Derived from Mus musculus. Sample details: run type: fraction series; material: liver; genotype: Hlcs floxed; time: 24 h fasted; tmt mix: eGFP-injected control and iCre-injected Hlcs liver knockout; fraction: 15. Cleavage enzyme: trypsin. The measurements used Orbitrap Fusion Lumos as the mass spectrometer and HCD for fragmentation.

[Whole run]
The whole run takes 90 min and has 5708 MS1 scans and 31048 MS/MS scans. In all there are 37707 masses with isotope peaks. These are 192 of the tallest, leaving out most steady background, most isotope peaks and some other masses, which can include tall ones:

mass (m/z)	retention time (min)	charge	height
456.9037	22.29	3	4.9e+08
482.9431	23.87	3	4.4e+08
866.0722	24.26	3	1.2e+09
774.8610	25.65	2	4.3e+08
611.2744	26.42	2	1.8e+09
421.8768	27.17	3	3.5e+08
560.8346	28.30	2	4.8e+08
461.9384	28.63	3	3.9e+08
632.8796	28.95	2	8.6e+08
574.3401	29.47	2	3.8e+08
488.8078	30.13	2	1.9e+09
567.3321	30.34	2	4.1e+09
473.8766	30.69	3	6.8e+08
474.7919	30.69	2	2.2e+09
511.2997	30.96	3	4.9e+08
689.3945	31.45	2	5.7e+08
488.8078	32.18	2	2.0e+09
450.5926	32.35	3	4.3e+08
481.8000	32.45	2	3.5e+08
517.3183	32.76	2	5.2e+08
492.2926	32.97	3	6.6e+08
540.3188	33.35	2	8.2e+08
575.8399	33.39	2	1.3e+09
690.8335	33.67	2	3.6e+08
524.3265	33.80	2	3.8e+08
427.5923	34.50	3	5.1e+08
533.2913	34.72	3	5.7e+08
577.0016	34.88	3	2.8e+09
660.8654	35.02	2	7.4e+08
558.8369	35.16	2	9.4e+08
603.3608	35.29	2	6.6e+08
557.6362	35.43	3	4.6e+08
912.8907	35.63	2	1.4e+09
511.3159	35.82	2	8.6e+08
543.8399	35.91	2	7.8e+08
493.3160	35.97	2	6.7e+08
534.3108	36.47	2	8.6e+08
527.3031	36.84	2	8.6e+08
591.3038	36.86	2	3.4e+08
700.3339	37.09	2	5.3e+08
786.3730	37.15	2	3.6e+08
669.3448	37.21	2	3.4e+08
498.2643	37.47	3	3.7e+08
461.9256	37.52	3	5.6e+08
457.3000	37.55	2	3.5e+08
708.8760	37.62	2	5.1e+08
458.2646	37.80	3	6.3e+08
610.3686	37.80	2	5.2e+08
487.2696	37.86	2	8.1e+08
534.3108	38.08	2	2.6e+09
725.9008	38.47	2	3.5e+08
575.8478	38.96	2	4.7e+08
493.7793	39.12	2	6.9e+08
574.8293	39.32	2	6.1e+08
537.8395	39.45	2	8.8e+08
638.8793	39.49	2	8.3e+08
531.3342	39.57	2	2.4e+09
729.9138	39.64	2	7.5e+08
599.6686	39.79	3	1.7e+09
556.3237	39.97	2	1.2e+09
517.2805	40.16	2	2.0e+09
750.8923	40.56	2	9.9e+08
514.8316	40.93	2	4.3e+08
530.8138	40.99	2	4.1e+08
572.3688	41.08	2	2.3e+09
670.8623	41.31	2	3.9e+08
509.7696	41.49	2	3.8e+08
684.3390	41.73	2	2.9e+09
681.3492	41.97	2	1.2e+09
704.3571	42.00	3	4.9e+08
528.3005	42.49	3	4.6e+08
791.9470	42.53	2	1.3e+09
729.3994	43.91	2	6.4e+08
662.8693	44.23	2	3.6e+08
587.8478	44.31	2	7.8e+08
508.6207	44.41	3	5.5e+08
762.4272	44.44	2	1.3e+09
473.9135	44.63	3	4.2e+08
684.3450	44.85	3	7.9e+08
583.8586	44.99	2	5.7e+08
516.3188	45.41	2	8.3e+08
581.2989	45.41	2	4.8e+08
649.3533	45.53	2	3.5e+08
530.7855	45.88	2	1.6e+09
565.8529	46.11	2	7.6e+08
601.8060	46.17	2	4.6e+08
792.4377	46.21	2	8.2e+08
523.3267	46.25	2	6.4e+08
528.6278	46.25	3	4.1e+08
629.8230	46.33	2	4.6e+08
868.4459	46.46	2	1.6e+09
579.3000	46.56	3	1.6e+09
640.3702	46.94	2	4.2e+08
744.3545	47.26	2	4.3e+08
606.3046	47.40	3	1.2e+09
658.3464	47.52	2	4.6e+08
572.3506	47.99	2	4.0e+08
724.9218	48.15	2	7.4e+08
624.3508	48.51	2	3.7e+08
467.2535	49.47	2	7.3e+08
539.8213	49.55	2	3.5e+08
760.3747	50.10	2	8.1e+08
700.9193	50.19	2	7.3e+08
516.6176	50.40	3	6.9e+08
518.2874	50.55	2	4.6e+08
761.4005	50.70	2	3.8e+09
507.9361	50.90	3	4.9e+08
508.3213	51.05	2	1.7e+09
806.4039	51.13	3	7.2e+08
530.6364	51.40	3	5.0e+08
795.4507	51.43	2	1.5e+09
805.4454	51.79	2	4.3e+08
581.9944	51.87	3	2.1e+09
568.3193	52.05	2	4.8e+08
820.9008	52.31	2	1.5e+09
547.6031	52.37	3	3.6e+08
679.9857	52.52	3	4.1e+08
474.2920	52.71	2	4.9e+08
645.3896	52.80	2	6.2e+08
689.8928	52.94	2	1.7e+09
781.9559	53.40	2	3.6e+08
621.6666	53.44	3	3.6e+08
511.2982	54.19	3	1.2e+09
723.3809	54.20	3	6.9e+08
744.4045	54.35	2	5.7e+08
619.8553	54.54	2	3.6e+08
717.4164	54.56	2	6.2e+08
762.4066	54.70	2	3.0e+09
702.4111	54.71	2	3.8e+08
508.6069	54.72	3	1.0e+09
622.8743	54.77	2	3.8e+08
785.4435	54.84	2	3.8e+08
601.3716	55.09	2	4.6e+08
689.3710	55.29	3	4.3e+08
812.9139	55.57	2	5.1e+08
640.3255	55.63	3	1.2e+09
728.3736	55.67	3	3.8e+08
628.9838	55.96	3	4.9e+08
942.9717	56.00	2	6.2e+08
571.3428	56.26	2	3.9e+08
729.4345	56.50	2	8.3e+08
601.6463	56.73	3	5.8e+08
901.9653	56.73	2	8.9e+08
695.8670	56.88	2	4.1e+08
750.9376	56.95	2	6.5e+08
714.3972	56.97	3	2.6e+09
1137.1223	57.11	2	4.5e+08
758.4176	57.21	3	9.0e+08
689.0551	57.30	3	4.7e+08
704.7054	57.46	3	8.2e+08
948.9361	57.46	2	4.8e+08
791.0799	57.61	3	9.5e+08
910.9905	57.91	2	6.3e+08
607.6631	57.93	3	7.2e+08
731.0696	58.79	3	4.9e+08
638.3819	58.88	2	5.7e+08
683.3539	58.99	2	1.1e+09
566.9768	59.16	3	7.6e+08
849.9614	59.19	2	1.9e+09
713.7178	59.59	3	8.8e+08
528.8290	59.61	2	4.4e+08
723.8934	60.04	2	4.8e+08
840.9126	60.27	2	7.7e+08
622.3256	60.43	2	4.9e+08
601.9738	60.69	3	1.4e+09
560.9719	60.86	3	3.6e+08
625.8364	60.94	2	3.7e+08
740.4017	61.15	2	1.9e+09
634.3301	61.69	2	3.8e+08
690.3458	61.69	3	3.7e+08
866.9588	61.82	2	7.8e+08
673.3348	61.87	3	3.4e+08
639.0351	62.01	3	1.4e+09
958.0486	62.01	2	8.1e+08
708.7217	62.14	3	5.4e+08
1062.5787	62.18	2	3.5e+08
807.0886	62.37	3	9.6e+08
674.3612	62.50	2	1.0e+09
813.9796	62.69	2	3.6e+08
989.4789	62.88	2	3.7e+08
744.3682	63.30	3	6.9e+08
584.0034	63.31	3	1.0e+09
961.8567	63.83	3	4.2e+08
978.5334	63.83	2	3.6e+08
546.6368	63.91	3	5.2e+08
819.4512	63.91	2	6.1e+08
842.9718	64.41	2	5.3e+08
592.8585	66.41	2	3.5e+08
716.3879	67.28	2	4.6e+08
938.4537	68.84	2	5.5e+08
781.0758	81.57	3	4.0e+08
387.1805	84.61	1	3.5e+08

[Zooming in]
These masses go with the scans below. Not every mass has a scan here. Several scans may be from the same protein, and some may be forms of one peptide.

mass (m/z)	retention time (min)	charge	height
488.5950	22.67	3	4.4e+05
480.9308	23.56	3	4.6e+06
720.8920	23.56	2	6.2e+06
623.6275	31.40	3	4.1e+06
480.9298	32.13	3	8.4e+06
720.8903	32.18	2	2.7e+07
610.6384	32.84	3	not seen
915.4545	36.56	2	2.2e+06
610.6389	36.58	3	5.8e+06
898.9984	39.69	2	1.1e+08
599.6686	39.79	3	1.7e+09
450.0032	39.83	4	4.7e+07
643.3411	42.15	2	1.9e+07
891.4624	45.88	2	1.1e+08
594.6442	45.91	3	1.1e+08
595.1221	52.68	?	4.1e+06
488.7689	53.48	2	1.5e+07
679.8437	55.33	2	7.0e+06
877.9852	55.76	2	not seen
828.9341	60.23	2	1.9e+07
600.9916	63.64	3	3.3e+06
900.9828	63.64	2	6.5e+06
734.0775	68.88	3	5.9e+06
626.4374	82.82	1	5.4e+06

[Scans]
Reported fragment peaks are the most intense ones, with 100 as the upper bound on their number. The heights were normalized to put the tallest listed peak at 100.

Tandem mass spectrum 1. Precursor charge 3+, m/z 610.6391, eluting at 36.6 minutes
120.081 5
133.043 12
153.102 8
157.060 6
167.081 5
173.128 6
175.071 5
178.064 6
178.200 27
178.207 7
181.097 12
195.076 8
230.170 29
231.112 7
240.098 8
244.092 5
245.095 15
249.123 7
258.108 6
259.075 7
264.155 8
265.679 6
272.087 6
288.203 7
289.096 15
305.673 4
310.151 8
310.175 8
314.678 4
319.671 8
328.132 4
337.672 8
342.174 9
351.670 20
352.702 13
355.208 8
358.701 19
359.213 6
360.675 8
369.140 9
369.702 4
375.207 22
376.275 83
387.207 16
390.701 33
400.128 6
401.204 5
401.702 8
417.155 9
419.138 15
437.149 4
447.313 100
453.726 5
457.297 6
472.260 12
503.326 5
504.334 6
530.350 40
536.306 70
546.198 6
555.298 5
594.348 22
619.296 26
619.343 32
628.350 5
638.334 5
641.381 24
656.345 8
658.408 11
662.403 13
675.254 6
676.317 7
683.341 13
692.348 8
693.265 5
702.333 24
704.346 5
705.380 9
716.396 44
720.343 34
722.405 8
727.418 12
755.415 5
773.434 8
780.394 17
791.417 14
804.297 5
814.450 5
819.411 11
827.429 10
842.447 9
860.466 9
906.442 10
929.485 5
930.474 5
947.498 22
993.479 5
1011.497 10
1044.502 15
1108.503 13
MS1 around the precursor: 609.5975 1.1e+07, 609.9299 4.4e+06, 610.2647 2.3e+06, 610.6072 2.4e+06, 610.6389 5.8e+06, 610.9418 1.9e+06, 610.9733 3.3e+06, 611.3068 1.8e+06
Fragment ions:
376.275,y(1) +K[TMT6plex]
447.313,y(2) +A
594.348,y(3) +M[Oxidation]
722.405,y(4) +Q
1011.497,y(7) +SSD
359.213,b(1) +[TMT6plex]-E
619.296,b(3) +PM[Dioxidation]
720.343,b(4) +T
819.411,b(5) +V
906.442,b(6) +S
993.479,b(7) +S
1108.503,b(8) +D
530.350,y(3)-CH4SO
658.408,y(4)-CH4SO
705.380,y(4)-NH3
773.434,y(5)-CH4SO
860.466,y(6)-CH4SO
947.498,y(7)-CH4SO
702.333,b(4)-H2O
692.348,a(4)
791.417,a(5)
230.170,whole tag
Assignment: [TMT6plex]-EPM[Dioxidation]TVSSDQM[Oxidation]AK[TMT6plex] - fairly confident, 90%
Source protein: Carbonic anhydrase 3 (Ca3, P16015)

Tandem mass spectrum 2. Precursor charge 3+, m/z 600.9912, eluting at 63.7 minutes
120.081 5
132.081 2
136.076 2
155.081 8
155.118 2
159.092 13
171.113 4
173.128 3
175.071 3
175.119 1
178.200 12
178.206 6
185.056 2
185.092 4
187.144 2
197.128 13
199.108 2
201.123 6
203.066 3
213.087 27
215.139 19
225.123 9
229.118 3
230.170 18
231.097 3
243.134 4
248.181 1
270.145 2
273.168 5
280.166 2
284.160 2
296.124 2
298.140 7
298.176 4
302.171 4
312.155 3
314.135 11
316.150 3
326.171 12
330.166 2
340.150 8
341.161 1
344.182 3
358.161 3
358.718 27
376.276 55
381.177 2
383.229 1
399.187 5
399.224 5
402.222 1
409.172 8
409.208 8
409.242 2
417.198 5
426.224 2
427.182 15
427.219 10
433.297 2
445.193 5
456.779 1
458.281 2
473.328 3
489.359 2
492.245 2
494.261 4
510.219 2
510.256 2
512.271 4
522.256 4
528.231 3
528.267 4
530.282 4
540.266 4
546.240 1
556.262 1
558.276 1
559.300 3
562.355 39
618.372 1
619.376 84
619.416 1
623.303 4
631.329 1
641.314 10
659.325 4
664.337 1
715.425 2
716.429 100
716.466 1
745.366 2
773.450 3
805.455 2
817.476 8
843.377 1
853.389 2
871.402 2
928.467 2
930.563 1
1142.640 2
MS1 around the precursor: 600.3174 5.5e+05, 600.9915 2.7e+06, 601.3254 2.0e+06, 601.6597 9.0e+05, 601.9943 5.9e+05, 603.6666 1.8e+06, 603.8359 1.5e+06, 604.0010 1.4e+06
Fragment ions:
376.276,y(1) +K[TMT6plex]
562.355,y(2) +W
619.376,y(3) +G
716.429,y(4) +P
358.718,y(4)(2+)
817.476,y(5) +T
409.242,y(5)(2+)
930.563,y(6) +I
1142.640,y(8) +PD
243.134,b(2) +EL
358.161,b(3) +D
445.193,b(4) +S
558.276,b(5) +I
659.325,b(6) +T
871.402,b(8) +PD
273.168,y(2)-NH3(2+)
456.779,y(6)-H2O(2+)
225.123,b(2)-H2O
340.150,b(3)-H2O
427.182,b(4)-H2O
540.266,b(5)-H2O
641.314,b(6)-H2O
853.389,b(8)-H2O
215.139,a(2)
330.166,a(3)
417.198,a(4)
530.282,a(5)
631.329,a(6)
155.081,internal PG
171.113,internal TP-CO
173.128,internal SI-CO
175.071,internal DS-CO
185.056,internal DS-H2O
185.092,internal PD-CO
199.108,internal TP
201.123,internal SI
203.066,internal DS
213.087,internal PD
229.118,internal LD
284.160,internal SIT-H2O
296.124,internal TPD-H2O
298.140,internal LDS-H2O
302.171,internal SIT
314.135,internal TPD
316.150,internal LDS
326.171,internal PDI
341.161,internal PGW
399.224,internal SITP
427.219,internal ITPD
159.092,immonium W
230.170,whole tag
Assignment: ELDSITPDITPGWK[TMT6plex] - confident, 99%
Source protein: MICOS complex subunit Mic60 (Immt, Q8CAQ8)

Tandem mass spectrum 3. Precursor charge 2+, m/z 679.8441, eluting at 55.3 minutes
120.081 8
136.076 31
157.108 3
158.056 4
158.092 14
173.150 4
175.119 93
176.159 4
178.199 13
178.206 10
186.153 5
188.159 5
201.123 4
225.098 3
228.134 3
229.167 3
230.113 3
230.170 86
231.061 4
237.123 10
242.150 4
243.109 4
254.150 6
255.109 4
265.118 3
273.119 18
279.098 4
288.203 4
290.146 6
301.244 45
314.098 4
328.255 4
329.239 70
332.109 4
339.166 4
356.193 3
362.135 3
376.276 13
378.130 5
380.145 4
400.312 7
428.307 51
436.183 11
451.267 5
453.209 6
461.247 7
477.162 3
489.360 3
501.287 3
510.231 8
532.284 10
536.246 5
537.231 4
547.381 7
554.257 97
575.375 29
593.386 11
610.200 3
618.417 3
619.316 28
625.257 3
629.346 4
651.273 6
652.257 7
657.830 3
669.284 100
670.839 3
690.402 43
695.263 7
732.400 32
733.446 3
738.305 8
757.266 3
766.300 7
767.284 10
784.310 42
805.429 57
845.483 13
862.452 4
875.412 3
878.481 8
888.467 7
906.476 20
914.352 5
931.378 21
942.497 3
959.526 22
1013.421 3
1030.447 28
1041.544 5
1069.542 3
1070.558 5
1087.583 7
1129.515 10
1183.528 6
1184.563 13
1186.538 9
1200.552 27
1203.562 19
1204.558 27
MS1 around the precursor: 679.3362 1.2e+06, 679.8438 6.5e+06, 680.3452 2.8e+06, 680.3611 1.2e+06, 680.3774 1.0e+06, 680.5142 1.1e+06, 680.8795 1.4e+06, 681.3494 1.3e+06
Fragment ions:
175.119,y(1) +R
290.146,y(2) +D
453.209,y(3) +Y
554.257,y(4) +T
669.284,y(5) +D
784.310,y(6) +D
931.378,y(7) +F
1030.447,y(8) +V
329.239,b(1) +[TMT6plex]-V
428.307,b(2) +V
575.375,b(3) +F
690.402,b(4) +D
805.429,b(5) +D
906.476,b(6) +T
1069.542,b(7) +Y
1184.563,b(8) +D
157.108,y(1)-H2O
158.092,y(1)-NH3
273.119,y(2)-NH3
436.183,y(3)-NH3
536.246,y(4)-H2O
537.231,y(4)-NH3
651.273,y(5)-H2O
652.257,y(5)-NH3
766.300,y(6)-H2O
767.284,y(6)-NH3
914.352,y(7)-NH3
1013.421,y(8)-NH3
888.467,b(6)-H2O
301.244,a(1)
400.312,a(2)
547.381,a(3)
878.481,a(6)
1041.544,a(7)
670.839,precursor-H2O(2+)
231.061,internal DD
237.123,internal TY-CO
265.118,internal TY
279.098,internal YD
314.098,internal DDT-H2O
332.109,internal DDT
362.135,internal DTY-H2O
378.130,internal FDD
380.145,internal DTY
120.081,immonium F
136.076,immonium Y
230.170,whole tag
Assignment: [TMT6plex]-VVFDDTYDR - confident, 99%
Source protein: Carbonic anhydrase 3 (Ca3, P16015)

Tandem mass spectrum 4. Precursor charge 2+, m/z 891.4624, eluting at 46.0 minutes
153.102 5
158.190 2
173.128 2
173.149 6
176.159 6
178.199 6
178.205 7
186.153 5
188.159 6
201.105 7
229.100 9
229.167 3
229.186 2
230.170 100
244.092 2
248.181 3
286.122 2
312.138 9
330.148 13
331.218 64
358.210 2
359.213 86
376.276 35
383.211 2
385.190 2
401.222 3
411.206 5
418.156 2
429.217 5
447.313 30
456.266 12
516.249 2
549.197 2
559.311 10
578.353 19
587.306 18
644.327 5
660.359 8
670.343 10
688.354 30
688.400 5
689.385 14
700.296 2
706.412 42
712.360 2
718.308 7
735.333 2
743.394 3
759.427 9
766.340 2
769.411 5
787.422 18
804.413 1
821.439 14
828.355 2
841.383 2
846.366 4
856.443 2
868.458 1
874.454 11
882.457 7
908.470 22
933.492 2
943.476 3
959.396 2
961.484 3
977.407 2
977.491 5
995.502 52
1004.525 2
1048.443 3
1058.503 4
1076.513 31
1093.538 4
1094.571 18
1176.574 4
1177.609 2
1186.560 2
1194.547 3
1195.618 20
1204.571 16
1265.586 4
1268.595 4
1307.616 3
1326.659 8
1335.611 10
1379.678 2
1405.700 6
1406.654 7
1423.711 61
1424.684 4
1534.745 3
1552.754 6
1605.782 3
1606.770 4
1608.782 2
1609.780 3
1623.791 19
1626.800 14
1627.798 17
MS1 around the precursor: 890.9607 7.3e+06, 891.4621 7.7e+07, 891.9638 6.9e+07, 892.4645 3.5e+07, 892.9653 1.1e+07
Relative to scan 1, the neutral mass is about 47.99 Da lighter. Shared peaks include that scan's b(1), y(1) and y(2).
Fragment ions:
376.276,y(1) +K[TMT6plex]
447.313,y(2) +A
578.353,y(3) +M
706.412,y(4) +Q
821.439,y(5) +D
908.470,y(6) +S
995.502,y(7) +S
1094.571,y(8) +V
1195.618,y(9) +T
1326.659,y(10) +M
1423.711,y(11) +P
712.360,y(11)(2+)
359.213,b(1) +[TMT6plex]-E
456.266,b(2) +P
587.306,b(3) +M
688.354,b(4) +T
787.422,b(5) +V
874.454,b(6) +S
961.484,b(7) +S
1076.513,b(8) +D
1204.571,b(9) +Q
1335.611,b(10) +M
1406.654,b(11) +A
688.400,y(4)-H2O
689.385,y(4)-NH3
804.413,y(5)-NH3
977.491,y(7)-H2O
1177.609,y(9)-H2O
1405.700,y(11)-H2O
670.343,b(4)-H2O
769.411,b(5)-H2O
856.443,b(6)-H2O
943.476,b(7)-H2O
1058.503,b(8)-H2O
1186.560,b(9)-H2O
331.218,a(1)
559.311,a(3)
660.359,a(4)
759.427,a(5)
933.492,a(7)
1176.574,a(9)
1307.616,a(10)
882.457,precursor-H2O(2+)
201.105,internal PM-CO
229.100,internal PM
244.092,internal DQ
312.138,internal PMT-H2O
330.148,internal PMT
418.156,internal SSDQ
429.217,internal PMTV
516.249,internal PMTVS
230.170,whole tag
Assignment: [TMT6plex]-EPMTVSSDQMAK[TMT6plex] - confident, 99%
Source protein: Carbonic anhydrase 3 (Ca3, P16015)

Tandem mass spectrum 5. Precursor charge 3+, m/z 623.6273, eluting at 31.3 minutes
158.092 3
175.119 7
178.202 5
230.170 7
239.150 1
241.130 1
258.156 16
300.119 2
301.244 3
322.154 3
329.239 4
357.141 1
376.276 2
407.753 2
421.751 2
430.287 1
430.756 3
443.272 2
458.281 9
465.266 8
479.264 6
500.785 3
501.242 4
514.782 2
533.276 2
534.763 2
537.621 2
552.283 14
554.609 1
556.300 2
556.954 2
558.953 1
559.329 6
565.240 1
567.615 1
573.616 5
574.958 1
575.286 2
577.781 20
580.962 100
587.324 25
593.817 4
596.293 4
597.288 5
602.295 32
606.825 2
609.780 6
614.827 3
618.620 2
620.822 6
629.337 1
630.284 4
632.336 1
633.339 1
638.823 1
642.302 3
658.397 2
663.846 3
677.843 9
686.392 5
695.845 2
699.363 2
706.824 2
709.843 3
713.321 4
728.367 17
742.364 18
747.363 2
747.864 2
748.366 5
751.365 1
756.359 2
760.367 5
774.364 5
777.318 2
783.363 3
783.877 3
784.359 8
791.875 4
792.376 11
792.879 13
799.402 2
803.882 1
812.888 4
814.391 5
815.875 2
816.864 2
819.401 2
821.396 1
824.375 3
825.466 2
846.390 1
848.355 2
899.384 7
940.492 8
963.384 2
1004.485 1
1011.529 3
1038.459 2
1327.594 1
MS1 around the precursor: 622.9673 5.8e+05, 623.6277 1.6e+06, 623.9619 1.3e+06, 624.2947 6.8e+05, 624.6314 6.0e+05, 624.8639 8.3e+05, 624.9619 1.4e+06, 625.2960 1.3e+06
Fragment ions:
175.119,y(1) +R
322.154,y(2) +M[Oxidation]
565.240,y(4) +NE
329.239,b(1) +[TMT6plex]-V
458.281,b(2) +E
587.324,b(3) +E
686.392,b(4) +V
421.751,b(5)(2+) +R
479.264,b(6)(2+) +D
514.782,b(7)(2+) +A
709.843,b(10)(2+) +M[Oxidation]EN
774.364,b(11)(2+) +E
158.092,y(1)-NH3
258.156,y(2)-CH4SO
501.242,y(4)-CH4SO
630.284,y(5)-CH4SO
777.318,y(6)-CH4SO
848.355,y(7)-CH4SO
963.384,y(8)-CH4SO
825.466,b(5)-NH3
940.492,b(6)-NH3
1011.529,b(7)-NH3
301.244,a(1)
430.287,a(2)
559.329,a(3)
658.397,a(4)
602.295,precursor-CH4SO(3+)
230.170,whole tag
Assignment: [TMT6plex]-VEEVRDAM[Oxidation]ENEM[Oxidation]R - confident, 99%
Source protein: MICOS complex subunit Mic60 (Immt, Q8CAQ8)

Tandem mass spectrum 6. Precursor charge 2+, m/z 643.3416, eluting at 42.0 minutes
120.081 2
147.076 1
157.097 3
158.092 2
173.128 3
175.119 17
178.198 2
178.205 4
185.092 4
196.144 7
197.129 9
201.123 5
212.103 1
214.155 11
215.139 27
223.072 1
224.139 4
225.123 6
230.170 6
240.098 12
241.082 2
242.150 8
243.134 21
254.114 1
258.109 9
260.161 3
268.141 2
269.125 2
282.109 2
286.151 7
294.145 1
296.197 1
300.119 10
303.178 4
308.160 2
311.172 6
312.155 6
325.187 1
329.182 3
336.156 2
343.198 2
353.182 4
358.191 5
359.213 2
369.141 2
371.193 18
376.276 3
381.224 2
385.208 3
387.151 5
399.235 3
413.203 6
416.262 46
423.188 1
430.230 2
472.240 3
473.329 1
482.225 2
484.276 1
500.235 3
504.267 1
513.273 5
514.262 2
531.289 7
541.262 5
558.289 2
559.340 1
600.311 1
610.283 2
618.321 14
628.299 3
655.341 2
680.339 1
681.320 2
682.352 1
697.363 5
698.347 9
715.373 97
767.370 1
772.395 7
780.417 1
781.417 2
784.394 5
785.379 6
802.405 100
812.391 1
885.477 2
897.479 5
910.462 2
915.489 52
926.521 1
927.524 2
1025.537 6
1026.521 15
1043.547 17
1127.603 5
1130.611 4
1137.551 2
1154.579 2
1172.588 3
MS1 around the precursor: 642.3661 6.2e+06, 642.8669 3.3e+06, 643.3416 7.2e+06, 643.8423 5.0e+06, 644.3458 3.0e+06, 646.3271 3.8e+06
Fragment ions:
175.119,y(1) +R
303.178,y(2) +Q
416.262,y(3) +L
531.289,y(4) +D
618.321,y(5) +S
715.373,y(6) +P
358.191,y(6)(2+)
802.405,y(7) +S
915.489,y(8) +L
1043.547,y(9) +Q
1172.588,y(10) +E
243.134,b(2) +LE
371.193,b(3) +Q
484.276,b(4) +L
158.092,y(1)-NH3
286.151,y(2)-NH3
399.235,y(3)-NH3
513.273,y(4)-H2O
514.262,y(4)-NH3
600.311,y(5)-H2O
697.363,y(6)-H2O
698.347,y(6)-NH3
784.394,y(7)-H2O
785.379,y(7)-NH3
897.479,y(8)-H2O
1025.537,y(9)-H2O
1026.521,y(9)-NH3
1154.579,y(10)-H2O
225.123,b(2)-H2O
353.182,b(3)-H2O
215.139,a(2)
343.198,a(3)
157.097,internal SP-CO
173.128,internal LS-CO
185.092,internal SP
201.123,internal LS
214.155,internal QL-CO
240.098,internal EQ-H2O
242.150,internal QL
258.109,internal EQ
282.109,internal PSD-H2O
300.119,internal PSD
311.172,internal QLS-H2O
329.182,internal QLS
385.208,internal LSPS
387.151,internal SPSD
413.203,internal PSDL
541.262,internal PSDLQ
Assignment: LEQLSPSDLQR - confident, 99%
Source protein: Protein adenylyltransferase SelO, mitochondrial (Selenoo, Q9DBC0)

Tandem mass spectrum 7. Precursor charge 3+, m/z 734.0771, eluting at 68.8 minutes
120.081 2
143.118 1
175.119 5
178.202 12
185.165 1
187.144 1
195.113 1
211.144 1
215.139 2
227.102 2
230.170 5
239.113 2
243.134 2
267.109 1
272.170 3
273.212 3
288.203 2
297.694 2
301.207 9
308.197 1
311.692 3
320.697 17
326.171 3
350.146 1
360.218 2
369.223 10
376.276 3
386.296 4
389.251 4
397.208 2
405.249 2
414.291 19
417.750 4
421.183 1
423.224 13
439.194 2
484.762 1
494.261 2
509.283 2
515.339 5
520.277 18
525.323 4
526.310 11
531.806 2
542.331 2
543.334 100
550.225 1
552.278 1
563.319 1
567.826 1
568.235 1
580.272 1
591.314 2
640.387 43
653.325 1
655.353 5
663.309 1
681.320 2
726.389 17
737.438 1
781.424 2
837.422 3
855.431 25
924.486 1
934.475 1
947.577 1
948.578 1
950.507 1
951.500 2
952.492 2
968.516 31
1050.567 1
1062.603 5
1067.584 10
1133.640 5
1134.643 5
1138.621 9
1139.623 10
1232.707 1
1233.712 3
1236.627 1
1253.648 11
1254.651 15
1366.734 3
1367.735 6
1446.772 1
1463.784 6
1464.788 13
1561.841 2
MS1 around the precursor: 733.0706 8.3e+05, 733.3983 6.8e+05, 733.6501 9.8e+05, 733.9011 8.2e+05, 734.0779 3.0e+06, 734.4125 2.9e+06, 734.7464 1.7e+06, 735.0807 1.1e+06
Fragment ions:
175.119,y(1) +R
288.203,y(2) +L
389.251,y(3) +T
526.310,y(4) +H
655.353,y(5) +E
726.389,y(6) +A
855.431,y(7) +E
968.516,y(8) +I
484.762,y(8)(2+)
1067.584,y(9) +V
1138.621,y(10) +A
1253.648,y(11) +D
1366.734,y(12) +L
1463.784,y(13) +P
950.507,y(17)(2+)
301.207,b(1) +[TMT6plex]-A
414.291,b(2) +I
543.334,b(3) +E
640.387,b(4) +P
737.438,b(5) +P
947.577,b(7) +PL
1062.603,b(8) +D
1133.640,b(9) +A
1232.707,b(10) +V
509.283,y(4)-NH3
837.422,y(7)-H2O
1050.567,y(9)-NH3
1236.627,y(11)-NH3
525.323,b(3)-H2O
273.212,a(1)
386.296,a(2)
515.339,a(3)
187.144,internal TL-CO
195.113,internal PP
211.144,internal PL
215.139,internal TL
227.102,internal EP
239.113,internal HT
243.134,internal IE
267.109,internal EH
308.197,internal PPL
326.171,internal PLD
397.208,internal PLDA
405.249,internal PPPL
423.224,internal PPLD
439.194,internal AEHT
494.261,internal PPLDA
520.277,internal PPPLD
591.314,internal PPPLDA
230.170,whole tag
948.578,b(7)+i
1134.643,b(9)+i
1139.623,y(10)+i
1254.651,y(11)+i
Assignment: [TMT6plex]-AIEPPPLDAVIEAEHTLR - confident, 99%
Source protein: ATP-dependent RNA helicase A (Dhx9, E9QNN1)

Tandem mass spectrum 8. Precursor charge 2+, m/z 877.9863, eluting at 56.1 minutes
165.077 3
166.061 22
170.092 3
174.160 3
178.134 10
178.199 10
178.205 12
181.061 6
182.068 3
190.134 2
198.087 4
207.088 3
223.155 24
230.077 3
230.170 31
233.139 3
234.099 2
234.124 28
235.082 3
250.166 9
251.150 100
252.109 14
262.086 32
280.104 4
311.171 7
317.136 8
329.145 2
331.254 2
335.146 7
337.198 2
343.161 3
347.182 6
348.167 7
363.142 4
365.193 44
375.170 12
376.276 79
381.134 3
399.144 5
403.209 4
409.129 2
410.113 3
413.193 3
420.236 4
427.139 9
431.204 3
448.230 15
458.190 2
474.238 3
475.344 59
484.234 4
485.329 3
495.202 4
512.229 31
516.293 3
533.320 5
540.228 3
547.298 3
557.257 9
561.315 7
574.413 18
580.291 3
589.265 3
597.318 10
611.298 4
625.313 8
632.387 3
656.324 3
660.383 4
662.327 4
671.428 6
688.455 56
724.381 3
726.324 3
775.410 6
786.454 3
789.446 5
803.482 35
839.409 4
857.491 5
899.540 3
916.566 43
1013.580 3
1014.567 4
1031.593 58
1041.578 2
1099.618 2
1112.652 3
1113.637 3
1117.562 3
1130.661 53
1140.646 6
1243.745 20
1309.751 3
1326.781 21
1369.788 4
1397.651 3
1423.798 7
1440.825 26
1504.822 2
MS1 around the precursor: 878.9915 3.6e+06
Fragment ions:
376.276,y(1) +K[TMT6plex]
475.344,y(2) +V
574.413,y(3) +V
688.455,y(4) +N
803.482,y(5) +D
916.566,y(6) +L
1031.593,y(7) +D
1130.661,y(8) +V
1243.745,y(9) +I
1504.822,y(11) +NM[Oxidation]
251.150,b(2) +LH
365.193,b(3) +N
512.229,b(4) +M[Oxidation]
625.313,b(5) +I
724.381,b(6) +V
839.409,b(7) +D
671.428,y(4)-NH3
786.454,y(5)-NH3
899.540,y(6)-NH3
1013.580,y(7)-H2O
1014.567,y(7)-NH3
1112.652,y(8)-H2O
1113.637,y(8)-NH3
1326.781,y(10)-CH4SO
1440.825,y(11)-CH4SO
233.139,b(2)-H2O
347.182,b(3)-H2O
348.167,b(3)-NH3
448.230,b(4)-CH4SO
495.202,b(4)-NH3
561.315,b(5)-CH4SO
660.383,b(6)-CH4SO
775.410,b(7)-CH4SO
1117.562,b(10)-CH4SO
223.155,a(2)
337.198,a(3)
484.234,a(4)
597.318,a(5)
230.077,internal DN
252.109,internal HN
262.086,internal NM[Oxidation]
329.145,internal DNV
343.161,internal LDN
375.170,internal NM[Oxidation]I
399.144,internal HNM[Oxidation]
458.190,internal DLDN
474.238,internal NM[Oxidation]IV
230.170,whole tag
Assignment: LHNM[Oxidation]IVDLDNVVK[TMT6plex] - confident, 99%
Source protein: MICOS complex subunit Mic60 (Immt, Q8CAQ8)

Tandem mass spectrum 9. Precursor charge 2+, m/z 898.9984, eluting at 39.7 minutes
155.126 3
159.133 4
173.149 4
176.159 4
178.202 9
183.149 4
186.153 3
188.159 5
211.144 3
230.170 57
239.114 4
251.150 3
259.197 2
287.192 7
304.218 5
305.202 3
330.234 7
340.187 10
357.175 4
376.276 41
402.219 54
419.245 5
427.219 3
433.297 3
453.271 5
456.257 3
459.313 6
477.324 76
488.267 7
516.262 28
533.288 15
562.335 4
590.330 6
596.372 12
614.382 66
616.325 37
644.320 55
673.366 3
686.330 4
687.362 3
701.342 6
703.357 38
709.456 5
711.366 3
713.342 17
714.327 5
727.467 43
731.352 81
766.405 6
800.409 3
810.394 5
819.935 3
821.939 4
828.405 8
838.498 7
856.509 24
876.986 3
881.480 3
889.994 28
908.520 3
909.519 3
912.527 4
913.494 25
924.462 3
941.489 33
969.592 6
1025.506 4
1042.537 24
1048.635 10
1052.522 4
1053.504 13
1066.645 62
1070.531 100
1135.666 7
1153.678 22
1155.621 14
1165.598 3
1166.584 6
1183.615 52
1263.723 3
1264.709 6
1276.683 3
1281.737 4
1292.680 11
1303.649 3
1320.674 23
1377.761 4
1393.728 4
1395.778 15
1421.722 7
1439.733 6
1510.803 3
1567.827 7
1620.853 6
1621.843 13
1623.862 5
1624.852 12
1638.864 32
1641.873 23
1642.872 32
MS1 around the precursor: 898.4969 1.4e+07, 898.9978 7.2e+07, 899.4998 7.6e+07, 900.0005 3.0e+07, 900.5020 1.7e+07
Fragment ions:
376.276,y(1) +K[TMT6plex]
477.324,y(2) +T
614.382,y(3) +H
727.467,y(4) +L
856.509,y(5) +E
969.592,y(6) +I
1066.645,y(7) +P
1153.678,y(8) +S
1281.737,y(9) +Q
1395.778,y(10) +N
1510.803,y(11) +D
287.192,b(1) +[TMT6plex]-G
402.219,b(2) +D
516.262,b(3) +N
644.320,b(4) +Q
731.352,b(5) +S
828.405,b(6) +P
941.489,b(7) +I
1070.531,b(8) +E
1183.615,b(9) +L
1320.674,b(10) +H
1421.722,b(11) +T
711.366,b(11)(2+)
459.313,y(2)-H2O
596.372,y(3)-H2O
709.456,y(4)-H2O
838.498,y(5)-H2O
1048.635,y(7)-H2O
1135.666,y(8)-H2O
1263.723,y(9)-H2O
1264.709,y(9)-NH3
1377.761,y(10)-H2O
713.342,b(5)-H2O
714.327,b(5)-NH3
810.394,b(6)-H2O
924.462,b(7)-NH3
1052.522,b(8)-H2O
1053.504,b(8)-NH3
1165.598,b(9)-H2O
1166.584,b(9)-NH3
1303.649,b(10)-NH3
259.197,a(1)
488.267,a(3)
616.325,a(4)
703.357,a(5)
800.409,a(6)
913.494,a(7)
1042.537,a(8)
1155.621,a(9)
1292.680,a(10)
1393.728,a(11)
889.994,precursor-H2O(2+)
183.149,internal PI-CO
211.144,internal PI
239.114,internal HT
251.150,internal LH
340.187,internal PIE
427.219,internal SPIE
453.271,internal PIEL
590.330,internal PIELH
230.170,whole tag
Assignment: [TMT6plex]-GDNQSPIELHTK[TMT6plex] - confident, 99%
Source protein: Carbonic anhydrase 3 (Ca3, P16015)

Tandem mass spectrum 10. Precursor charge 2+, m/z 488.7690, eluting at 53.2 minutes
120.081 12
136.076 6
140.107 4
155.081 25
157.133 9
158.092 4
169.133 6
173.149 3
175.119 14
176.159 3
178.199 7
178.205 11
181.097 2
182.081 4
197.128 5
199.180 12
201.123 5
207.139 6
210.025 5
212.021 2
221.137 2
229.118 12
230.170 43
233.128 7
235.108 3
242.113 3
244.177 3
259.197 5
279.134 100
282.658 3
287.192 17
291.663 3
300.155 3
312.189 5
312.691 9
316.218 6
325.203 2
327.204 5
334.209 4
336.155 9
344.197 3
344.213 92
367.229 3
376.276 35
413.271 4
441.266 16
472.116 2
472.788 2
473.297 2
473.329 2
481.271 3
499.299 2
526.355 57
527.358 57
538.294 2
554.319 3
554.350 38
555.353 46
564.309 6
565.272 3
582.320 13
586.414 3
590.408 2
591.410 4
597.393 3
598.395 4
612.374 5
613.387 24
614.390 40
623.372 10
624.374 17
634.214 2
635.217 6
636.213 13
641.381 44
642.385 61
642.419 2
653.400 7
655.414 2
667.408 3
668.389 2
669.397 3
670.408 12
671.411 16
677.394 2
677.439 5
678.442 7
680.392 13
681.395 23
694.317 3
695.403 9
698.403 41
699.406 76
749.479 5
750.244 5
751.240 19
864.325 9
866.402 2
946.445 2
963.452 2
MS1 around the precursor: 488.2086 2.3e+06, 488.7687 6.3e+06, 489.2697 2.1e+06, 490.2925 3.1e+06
Fragment ions:
182.081,y(1) +Y
279.134,y(2) +P
336.155,y(3) +G
287.192,b(1) +[TMT6plex]-G
344.213,b(2) +G
441.266,b(3) +P
554.350,b(4) +L
641.381,b(5) +S
698.403,b(6) +G
623.372,b(5)-H2O
680.392,b(6)-H2O
259.197,a(1)
316.218,a(2)
413.271,a(3)
526.355,a(4)
613.387,a(5)
670.408,a(6)
242.113,internal SGP
136.076,immonium Y
230.170,whole tag
Assignment: [TMT6plex]-GGPLSGPY - confident, 99%
Source protein: Carbonic anhydrase 3 (Ca3, P16015)

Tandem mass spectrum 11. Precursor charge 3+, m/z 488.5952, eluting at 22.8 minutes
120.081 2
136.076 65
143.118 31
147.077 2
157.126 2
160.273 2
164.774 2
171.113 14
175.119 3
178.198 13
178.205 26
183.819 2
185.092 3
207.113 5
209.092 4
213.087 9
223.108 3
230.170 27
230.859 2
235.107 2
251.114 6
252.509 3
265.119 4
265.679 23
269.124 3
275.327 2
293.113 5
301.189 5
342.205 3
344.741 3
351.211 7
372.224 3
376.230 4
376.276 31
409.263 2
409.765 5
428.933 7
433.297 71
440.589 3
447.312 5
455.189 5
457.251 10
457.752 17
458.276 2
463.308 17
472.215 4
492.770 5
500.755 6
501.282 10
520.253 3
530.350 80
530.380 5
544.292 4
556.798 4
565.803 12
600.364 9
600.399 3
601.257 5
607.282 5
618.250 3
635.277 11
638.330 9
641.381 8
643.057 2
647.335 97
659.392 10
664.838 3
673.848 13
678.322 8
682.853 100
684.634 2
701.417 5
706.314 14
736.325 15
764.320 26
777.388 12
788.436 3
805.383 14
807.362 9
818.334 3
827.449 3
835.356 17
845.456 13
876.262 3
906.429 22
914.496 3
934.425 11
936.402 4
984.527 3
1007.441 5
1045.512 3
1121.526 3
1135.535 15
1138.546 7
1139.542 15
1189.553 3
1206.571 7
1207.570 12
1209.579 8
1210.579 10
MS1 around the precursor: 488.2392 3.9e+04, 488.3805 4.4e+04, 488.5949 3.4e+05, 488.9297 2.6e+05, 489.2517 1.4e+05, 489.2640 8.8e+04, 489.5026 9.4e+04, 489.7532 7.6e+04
Fragment ions:
376.276,y(1) +K[TMT6plex]
433.297,y(2) +G
530.350,y(3) +P
265.679,y(3)(2+)
659.392,y(4) +E
788.436,y(5) +E
845.456,y(6) +G
501.282,y(7)(2+) +R
565.803,y(8)(2+) +E
647.335,y(9)(2+) +Y
682.853,y(10)(2+) +A
171.113,b(2) +VA
805.383,b(7)
934.425,b(8) +E
641.381,y(4)-H2O
827.449,y(6)-H2O
984.527,y(7)-NH3
492.770,y(7)-NH3(2+)
556.798,y(8)-H2O(2+)
638.330,y(9)-H2O(2+)
673.848,y(10)-H2O(2+)
143.118,a(2)
777.388,a(7)
906.429,a(8)
207.113,internal AY-CO
235.107,internal AY
265.119,internal YE-CO
293.113,internal YE
472.215,internal ERGE
520.253,internal AYER
136.076,immonium Y
230.170,whole tag
Assignment: VAYERGEEPGK[TMT6plex] - confident, 99%
Source protein: ATP-dependent RNA helicase A (Dhx9, E9QNN1)

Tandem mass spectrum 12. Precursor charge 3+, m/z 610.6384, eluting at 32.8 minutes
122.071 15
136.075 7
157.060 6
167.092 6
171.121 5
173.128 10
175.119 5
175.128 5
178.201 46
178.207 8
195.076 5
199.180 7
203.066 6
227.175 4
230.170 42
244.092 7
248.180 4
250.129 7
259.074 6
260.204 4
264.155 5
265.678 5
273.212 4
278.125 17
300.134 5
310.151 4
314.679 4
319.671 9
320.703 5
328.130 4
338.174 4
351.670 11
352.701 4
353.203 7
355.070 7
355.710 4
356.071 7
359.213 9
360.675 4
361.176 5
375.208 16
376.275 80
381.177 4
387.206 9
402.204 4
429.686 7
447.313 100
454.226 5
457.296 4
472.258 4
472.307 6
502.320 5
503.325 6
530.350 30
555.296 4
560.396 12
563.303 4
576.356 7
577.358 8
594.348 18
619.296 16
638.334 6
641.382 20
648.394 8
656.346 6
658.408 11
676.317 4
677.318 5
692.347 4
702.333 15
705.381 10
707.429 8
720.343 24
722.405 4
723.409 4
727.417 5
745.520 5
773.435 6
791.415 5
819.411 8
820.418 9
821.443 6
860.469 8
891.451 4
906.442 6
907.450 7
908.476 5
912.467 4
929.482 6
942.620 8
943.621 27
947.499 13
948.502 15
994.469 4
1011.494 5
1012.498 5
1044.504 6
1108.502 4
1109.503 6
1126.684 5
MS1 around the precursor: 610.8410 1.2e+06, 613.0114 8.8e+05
Same precursor as scan 1, but 4 min earlier. Recurring here: scan 1's b(5), b(6), b(8), y(1), y(2), y(3), y(4) and y(7).
Fragment ions:
376.275,y(1) +K[TMT6plex]
447.313,y(2) +A
594.348,y(3) +M[Oxidation]
722.405,y(4) +Q
1011.494,y(7) +SSD
359.213,b(1) +[TMT6plex]-E
619.296,b(3) +PM[Dioxidation]
720.343,b(4) +T
819.411,b(5) +V
906.442,b(6) +S
1108.502,b(8) +SD
530.350,y(3)-CH4SO
658.408,y(4)-CH4SO
705.381,y(4)-NH3
773.435,y(5)-CH4SO
860.469,y(6)-CH4SO
454.226,y(6)-NH3(2+)
947.499,y(7)-CH4SO
994.469,y(7)-NH3
702.333,b(4)-H2O
692.347,a(4)
791.415,a(5)
230.170,whole tag
907.450,b(6)+i
948.502,y(7)-CH4SO+i
1012.498,y(7)+i
Assignment: [TMT6plex]-EPM[Dioxidation]TVSSDQM[Oxidation]AK[TMT6plex] - fairly confident, 90%
Source protein: Carbonic anhydrase 3 (Ca3, P16015)

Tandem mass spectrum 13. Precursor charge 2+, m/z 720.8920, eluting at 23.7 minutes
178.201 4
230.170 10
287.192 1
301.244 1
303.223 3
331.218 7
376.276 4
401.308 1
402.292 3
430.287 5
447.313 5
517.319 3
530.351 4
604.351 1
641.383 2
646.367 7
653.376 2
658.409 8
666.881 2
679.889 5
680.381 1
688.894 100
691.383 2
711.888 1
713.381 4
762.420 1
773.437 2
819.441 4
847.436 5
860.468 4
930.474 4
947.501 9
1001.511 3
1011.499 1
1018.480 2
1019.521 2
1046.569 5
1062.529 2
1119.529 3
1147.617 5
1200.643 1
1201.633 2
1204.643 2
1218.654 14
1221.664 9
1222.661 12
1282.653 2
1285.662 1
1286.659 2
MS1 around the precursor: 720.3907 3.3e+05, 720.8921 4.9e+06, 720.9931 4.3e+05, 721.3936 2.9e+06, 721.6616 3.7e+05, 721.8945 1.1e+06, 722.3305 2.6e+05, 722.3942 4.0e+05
Compared with scan 12, the neutral mass is about 389.12 Da lighter. The peaks in common include scan 12's y(1), y(2) and y(7). Shifted by that mass: scan 12's b(4) to 331.218 (b(1) here), b(5) to 430.287 (b(2) here), b(6) to 517.319 (b(3) here).
Fragment ions:
376.276,y(1) +K[TMT6plex]
447.313,y(2) +A
1011.499,y(7)
331.218,b(1) +[TMT6plex]-T
430.287,b(2) +V
517.319,b(3) +S
604.351,b(4) +S
847.436,b(6) +DQ
530.351,y(3)-CH4SO
658.409,y(4)-CH4SO
773.437,y(5)-CH4SO
860.468,y(6)-CH4SO
947.501,y(7)-CH4SO
1046.569,y(8)-CH4SO
930.474,b(7)-CH4SO
1001.511,b(8)-CH4SO
303.223,a(1)
402.292,a(2)
819.441,a(6)
688.894,precursor-CH4SO(2+)
711.888,precursor-H2O(2+)
230.170,whole tag
Assignment: [TMT6plex]-TVSSDQM[Oxidation]AK[TMT6plex] - fairly confident, 90%
Source protein: Carbonic anhydrase 3 (Ca3, P16015)

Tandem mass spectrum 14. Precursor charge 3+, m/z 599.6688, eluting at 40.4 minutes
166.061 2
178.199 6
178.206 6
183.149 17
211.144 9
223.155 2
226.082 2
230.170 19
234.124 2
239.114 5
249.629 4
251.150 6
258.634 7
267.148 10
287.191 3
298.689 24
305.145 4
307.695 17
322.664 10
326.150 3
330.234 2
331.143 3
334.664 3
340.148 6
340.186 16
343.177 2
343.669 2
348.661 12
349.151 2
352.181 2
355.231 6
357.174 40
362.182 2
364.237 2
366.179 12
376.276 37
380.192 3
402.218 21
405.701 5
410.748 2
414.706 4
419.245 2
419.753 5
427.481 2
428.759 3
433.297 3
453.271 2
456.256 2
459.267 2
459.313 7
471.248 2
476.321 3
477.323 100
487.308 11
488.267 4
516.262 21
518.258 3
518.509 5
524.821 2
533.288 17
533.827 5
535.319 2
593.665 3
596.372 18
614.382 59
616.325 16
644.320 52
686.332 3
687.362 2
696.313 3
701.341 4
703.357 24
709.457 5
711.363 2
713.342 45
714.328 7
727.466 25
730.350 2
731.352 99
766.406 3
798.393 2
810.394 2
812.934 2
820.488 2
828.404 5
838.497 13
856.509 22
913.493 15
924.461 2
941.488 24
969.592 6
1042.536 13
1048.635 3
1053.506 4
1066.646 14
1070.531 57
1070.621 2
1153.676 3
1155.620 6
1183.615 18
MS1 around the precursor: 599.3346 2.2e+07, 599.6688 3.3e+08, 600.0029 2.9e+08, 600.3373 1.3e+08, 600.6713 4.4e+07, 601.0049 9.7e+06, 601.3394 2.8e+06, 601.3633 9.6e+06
Same neutral mass as scan 9, at another charge. Recurring here: scan 9's y(1), y(2), y(3), y(4), y(5), y(6), y(7) and y(8).
Fragment ions:
376.276,y(1) +K[TMT6plex]
477.323,y(2) +T
614.382,y(3) +H
307.695,y(3)(2+)
727.466,y(4) +L
364.237,y(4)(2+)
856.509,y(5) +E
428.759,y(5)(2+)
969.592,y(6) +I
1066.646,y(7) +P
533.827,y(7)(2+)
1153.676,y(8) +S
287.191,b(1) +[TMT6plex]-G
402.218,b(2) +D
516.262,b(3) +N
644.320,b(4) +Q
731.352,b(5) +S
828.404,b(6) +P
941.488,b(7) +I
1070.531,b(8) +E
1183.615,b(9) +L
711.363,b(11)(2+) +HT
459.313,y(2)-H2O
596.372,y(3)-H2O
298.689,y(3)-H2O(2+)
709.457,y(4)-H2O
355.231,y(4)-H2O(2+)
838.497,y(5)-H2O
419.753,y(5)-H2O(2+)
1048.635,y(7)-H2O
524.821,y(7)-H2O(2+)
713.342,b(5)-H2O
714.328,b(5)-NH3
810.394,b(6)-H2O
924.461,b(7)-NH3
1053.506,b(8)-NH3
488.267,a(3)
616.325,a(4)
703.357,a(5)
913.493,a(7)
1042.536,a(8)
1155.620,a(9)
593.665,precursor-H2O(3+)
183.149,internal PI-CO
211.144,internal PI
223.155,internal LH-CO
239.114,internal HT
251.150,internal LH
340.186,internal PIE
362.182,internal ELH-H2O
380.192,internal ELH
453.271,internal PIEL
230.170,whole tag
Assignment: [TMT6plex]-GDNQSPIELHTK[TMT6plex] - confident, 99%
Source protein: Carbonic anhydrase 3 (Ca3, P16015)

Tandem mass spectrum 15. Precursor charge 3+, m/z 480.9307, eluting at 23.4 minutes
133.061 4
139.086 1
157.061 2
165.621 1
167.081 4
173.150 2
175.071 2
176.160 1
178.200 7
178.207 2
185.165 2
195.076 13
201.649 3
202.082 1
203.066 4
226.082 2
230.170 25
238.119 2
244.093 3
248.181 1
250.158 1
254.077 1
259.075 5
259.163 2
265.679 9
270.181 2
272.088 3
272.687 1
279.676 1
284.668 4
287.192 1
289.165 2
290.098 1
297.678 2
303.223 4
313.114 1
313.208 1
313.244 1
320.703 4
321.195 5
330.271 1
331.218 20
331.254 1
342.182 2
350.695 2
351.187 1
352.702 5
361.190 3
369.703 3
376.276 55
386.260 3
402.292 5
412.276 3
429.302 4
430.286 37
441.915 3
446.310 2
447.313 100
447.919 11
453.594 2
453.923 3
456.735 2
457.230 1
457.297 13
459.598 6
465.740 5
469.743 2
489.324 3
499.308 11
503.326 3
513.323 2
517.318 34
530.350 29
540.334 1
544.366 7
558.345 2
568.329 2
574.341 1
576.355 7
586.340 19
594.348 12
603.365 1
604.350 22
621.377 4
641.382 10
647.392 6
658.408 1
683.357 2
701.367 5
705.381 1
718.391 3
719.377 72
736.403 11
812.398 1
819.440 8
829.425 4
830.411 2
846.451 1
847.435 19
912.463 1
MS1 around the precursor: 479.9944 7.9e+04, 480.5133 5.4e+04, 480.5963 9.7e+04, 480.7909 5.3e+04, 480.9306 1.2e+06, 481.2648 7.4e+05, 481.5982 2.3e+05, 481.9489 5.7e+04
The same neutral mass as scan 13, in a different charge state and at about the same time. Shared peaks include that scan's b(1), b(2), b(3), b(4), b(6), y(1) and y(2).
Fragment ions:
376.276,y(1) +K[TMT6plex]
447.313,y(2) +A
594.348,y(3) +M[Oxidation]
297.678,y(3)(2+)
331.218,b(1) +[TMT6plex]-T
430.286,b(2) +V
517.318,b(3) +S
604.350,b(4) +S
719.377,b(5) +D
847.435,b(6) +Q
429.302,y(2)-H2O
530.350,y(3)-CH4SO
265.679,y(3)-CH4SO(2+)
289.165,y(3)-NH3(2+)
658.408,y(4)-CH4SO
705.381,y(4)-NH3
412.276,b(2)-H2O
499.308,b(3)-H2O
586.340,b(4)-H2O
701.367,b(5)-H2O
829.425,b(6)-H2O
830.411,b(6)-NH3
303.223,a(1)
402.292,a(2)
489.324,a(3)
576.355,a(4)
819.440,a(6)
459.598,precursor-CH4SO(3+)
157.061,internal SS-H2O
175.071,internal SS
203.066,internal SD
244.093,internal DQ
272.088,internal SSD-H2O
290.098,internal SSD
230.170,whole tag
Assignment: [TMT6plex]-TVSSDQM[Oxidation]AK[TMT6plex] - confident, 99%
Source protein: Carbonic anhydrase 3 (Ca3, P16015)

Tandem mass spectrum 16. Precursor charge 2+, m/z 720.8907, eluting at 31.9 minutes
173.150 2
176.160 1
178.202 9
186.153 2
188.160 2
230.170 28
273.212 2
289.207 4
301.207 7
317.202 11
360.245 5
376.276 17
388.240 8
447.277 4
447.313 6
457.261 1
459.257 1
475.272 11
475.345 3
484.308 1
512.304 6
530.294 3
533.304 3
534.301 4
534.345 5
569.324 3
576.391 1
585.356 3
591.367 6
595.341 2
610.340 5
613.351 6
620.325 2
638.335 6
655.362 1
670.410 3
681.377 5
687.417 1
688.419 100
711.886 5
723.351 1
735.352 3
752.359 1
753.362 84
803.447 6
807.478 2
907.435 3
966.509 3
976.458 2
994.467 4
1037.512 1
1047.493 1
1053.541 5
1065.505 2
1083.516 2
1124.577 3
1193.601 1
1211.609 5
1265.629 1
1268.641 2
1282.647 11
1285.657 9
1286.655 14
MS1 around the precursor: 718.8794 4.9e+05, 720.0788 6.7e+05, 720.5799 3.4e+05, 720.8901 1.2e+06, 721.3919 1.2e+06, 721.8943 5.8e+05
Fragment ions:
376.276,y(1) +K[TMT6plex]
447.313,y(2) +A
534.345,y(3) +S
591.367,y(4) +G
688.419,y(5) +P
803.447,y(6) +D
966.509,y(7) +Y
1053.541,y(8) +S
1124.577,y(9) +A
317.202,b(1) +[TMT6plex]-S
388.240,b(2) +A
475.272,b(3) +S
638.335,b(4) +Y
753.362,b(5) +D
907.435,b(7) +PG
994.467,b(8) +S
1065.505,b(9) +A
670.410,y(5)-H2O
457.261,b(3)-H2O
620.325,b(4)-H2O
735.352,b(5)-H2O
976.458,b(8)-H2O
1047.493,b(9)-H2O
289.207,a(1)
360.245,a(2)
447.277,a(3)
610.340,a(4)
1037.512,a(9)
711.886,precursor-H2O(2+)
230.170,whole tag
Assignment: [TMT6plex]-SASYDPGSAK[TMT6plex] - confident, 99%
Source protein: Carbonic anhydrase 3 (Ca3, P16015)

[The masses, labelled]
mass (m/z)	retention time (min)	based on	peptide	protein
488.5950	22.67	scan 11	VAYERGEEPGK[TMT6plex]	Dhx9
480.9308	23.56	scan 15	[TMT6plex]-TVSSDQM[Oxidation]AK[TMT6plex]	Ca3
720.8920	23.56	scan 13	[TMT6plex]-TVSSDQM[Oxidation]AK[TMT6plex]	Ca3
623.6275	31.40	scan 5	[TMT6plex]-VEEVRDAM[Oxidation]ENEM[Oxidation]R	Immt
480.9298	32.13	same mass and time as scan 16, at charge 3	[TMT6plex]-SASYDPGSAK[TMT6plex]	Ca3
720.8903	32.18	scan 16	[TMT6plex]-SASYDPGSAK[TMT6plex]	Ca3
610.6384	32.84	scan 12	[TMT6plex]-EPM[Dioxidation]TVSSDQM[Oxidation]AK[TMT6plex]	Ca3
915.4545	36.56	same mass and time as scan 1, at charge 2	[TMT6plex]-EPM[Dioxidation]TVSSDQM[Oxidation]AK[TMT6plex]	Ca3
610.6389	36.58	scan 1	[TMT6plex]-EPM[Dioxidation]TVSSDQM[Oxidation]AK[TMT6plex]	Ca3
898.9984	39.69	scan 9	[TMT6plex]-GDNQSPIELHTK[TMT6plex]	Ca3
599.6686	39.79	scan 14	[TMT6plex]-GDNQSPIELHTK[TMT6plex]	Ca3
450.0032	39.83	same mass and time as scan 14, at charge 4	[TMT6plex]-GDNQSPIELHTK[TMT6plex]	Ca3
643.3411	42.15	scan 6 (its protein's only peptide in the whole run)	LEQLSPSDLQR	Selenoo (rests on one peptide)
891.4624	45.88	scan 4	[TMT6plex]-EPMTVSSDQMAK[TMT6plex]	Ca3
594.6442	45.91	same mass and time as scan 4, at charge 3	[TMT6plex]-EPMTVSSDQMAK[TMT6plex]	Ca3
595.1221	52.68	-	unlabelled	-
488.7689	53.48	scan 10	[TMT6plex]-GGPLSGPY	Ca3
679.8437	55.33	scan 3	[TMT6plex]-VVFDDTYDR	Ca3
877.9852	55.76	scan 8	LHNM[Oxidation]IVDLDNVVK[TMT6plex]	Immt
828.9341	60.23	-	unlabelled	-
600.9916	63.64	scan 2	ELDSITPDITPGWK[TMT6plex]	Immt
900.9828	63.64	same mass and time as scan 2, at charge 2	ELDSITPDITPGWK[TMT6plex]	Immt
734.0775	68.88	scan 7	[TMT6plex]-AIEPPPLDAVIEAEHTLR	Dhx9
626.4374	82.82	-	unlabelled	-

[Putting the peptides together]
- Scans 1, 3, 4, 9, 10, 12, 13, 14, 15 and 16: 6 peptides of Carbonic anhydrase 3 (Ca3, P16015). These scans cover residues 25-36, 48-57, 68-76, 81-88 and 213-224 of its 260 residues.
- Scans 2, 5 and 8: 3 peptides of MICOS complex subunit Mic60 (Immt, Q8CAQ8). These scans cover residues 330-342, 371-384 and 467-479 of its 757 residues.
- Scans 7 and 11: 2 peptides of ATP-dependent RNA helicase A (Dhx9, E9QNN1). These scans cover residues 460-470 and 823-840 of its 1384 residues.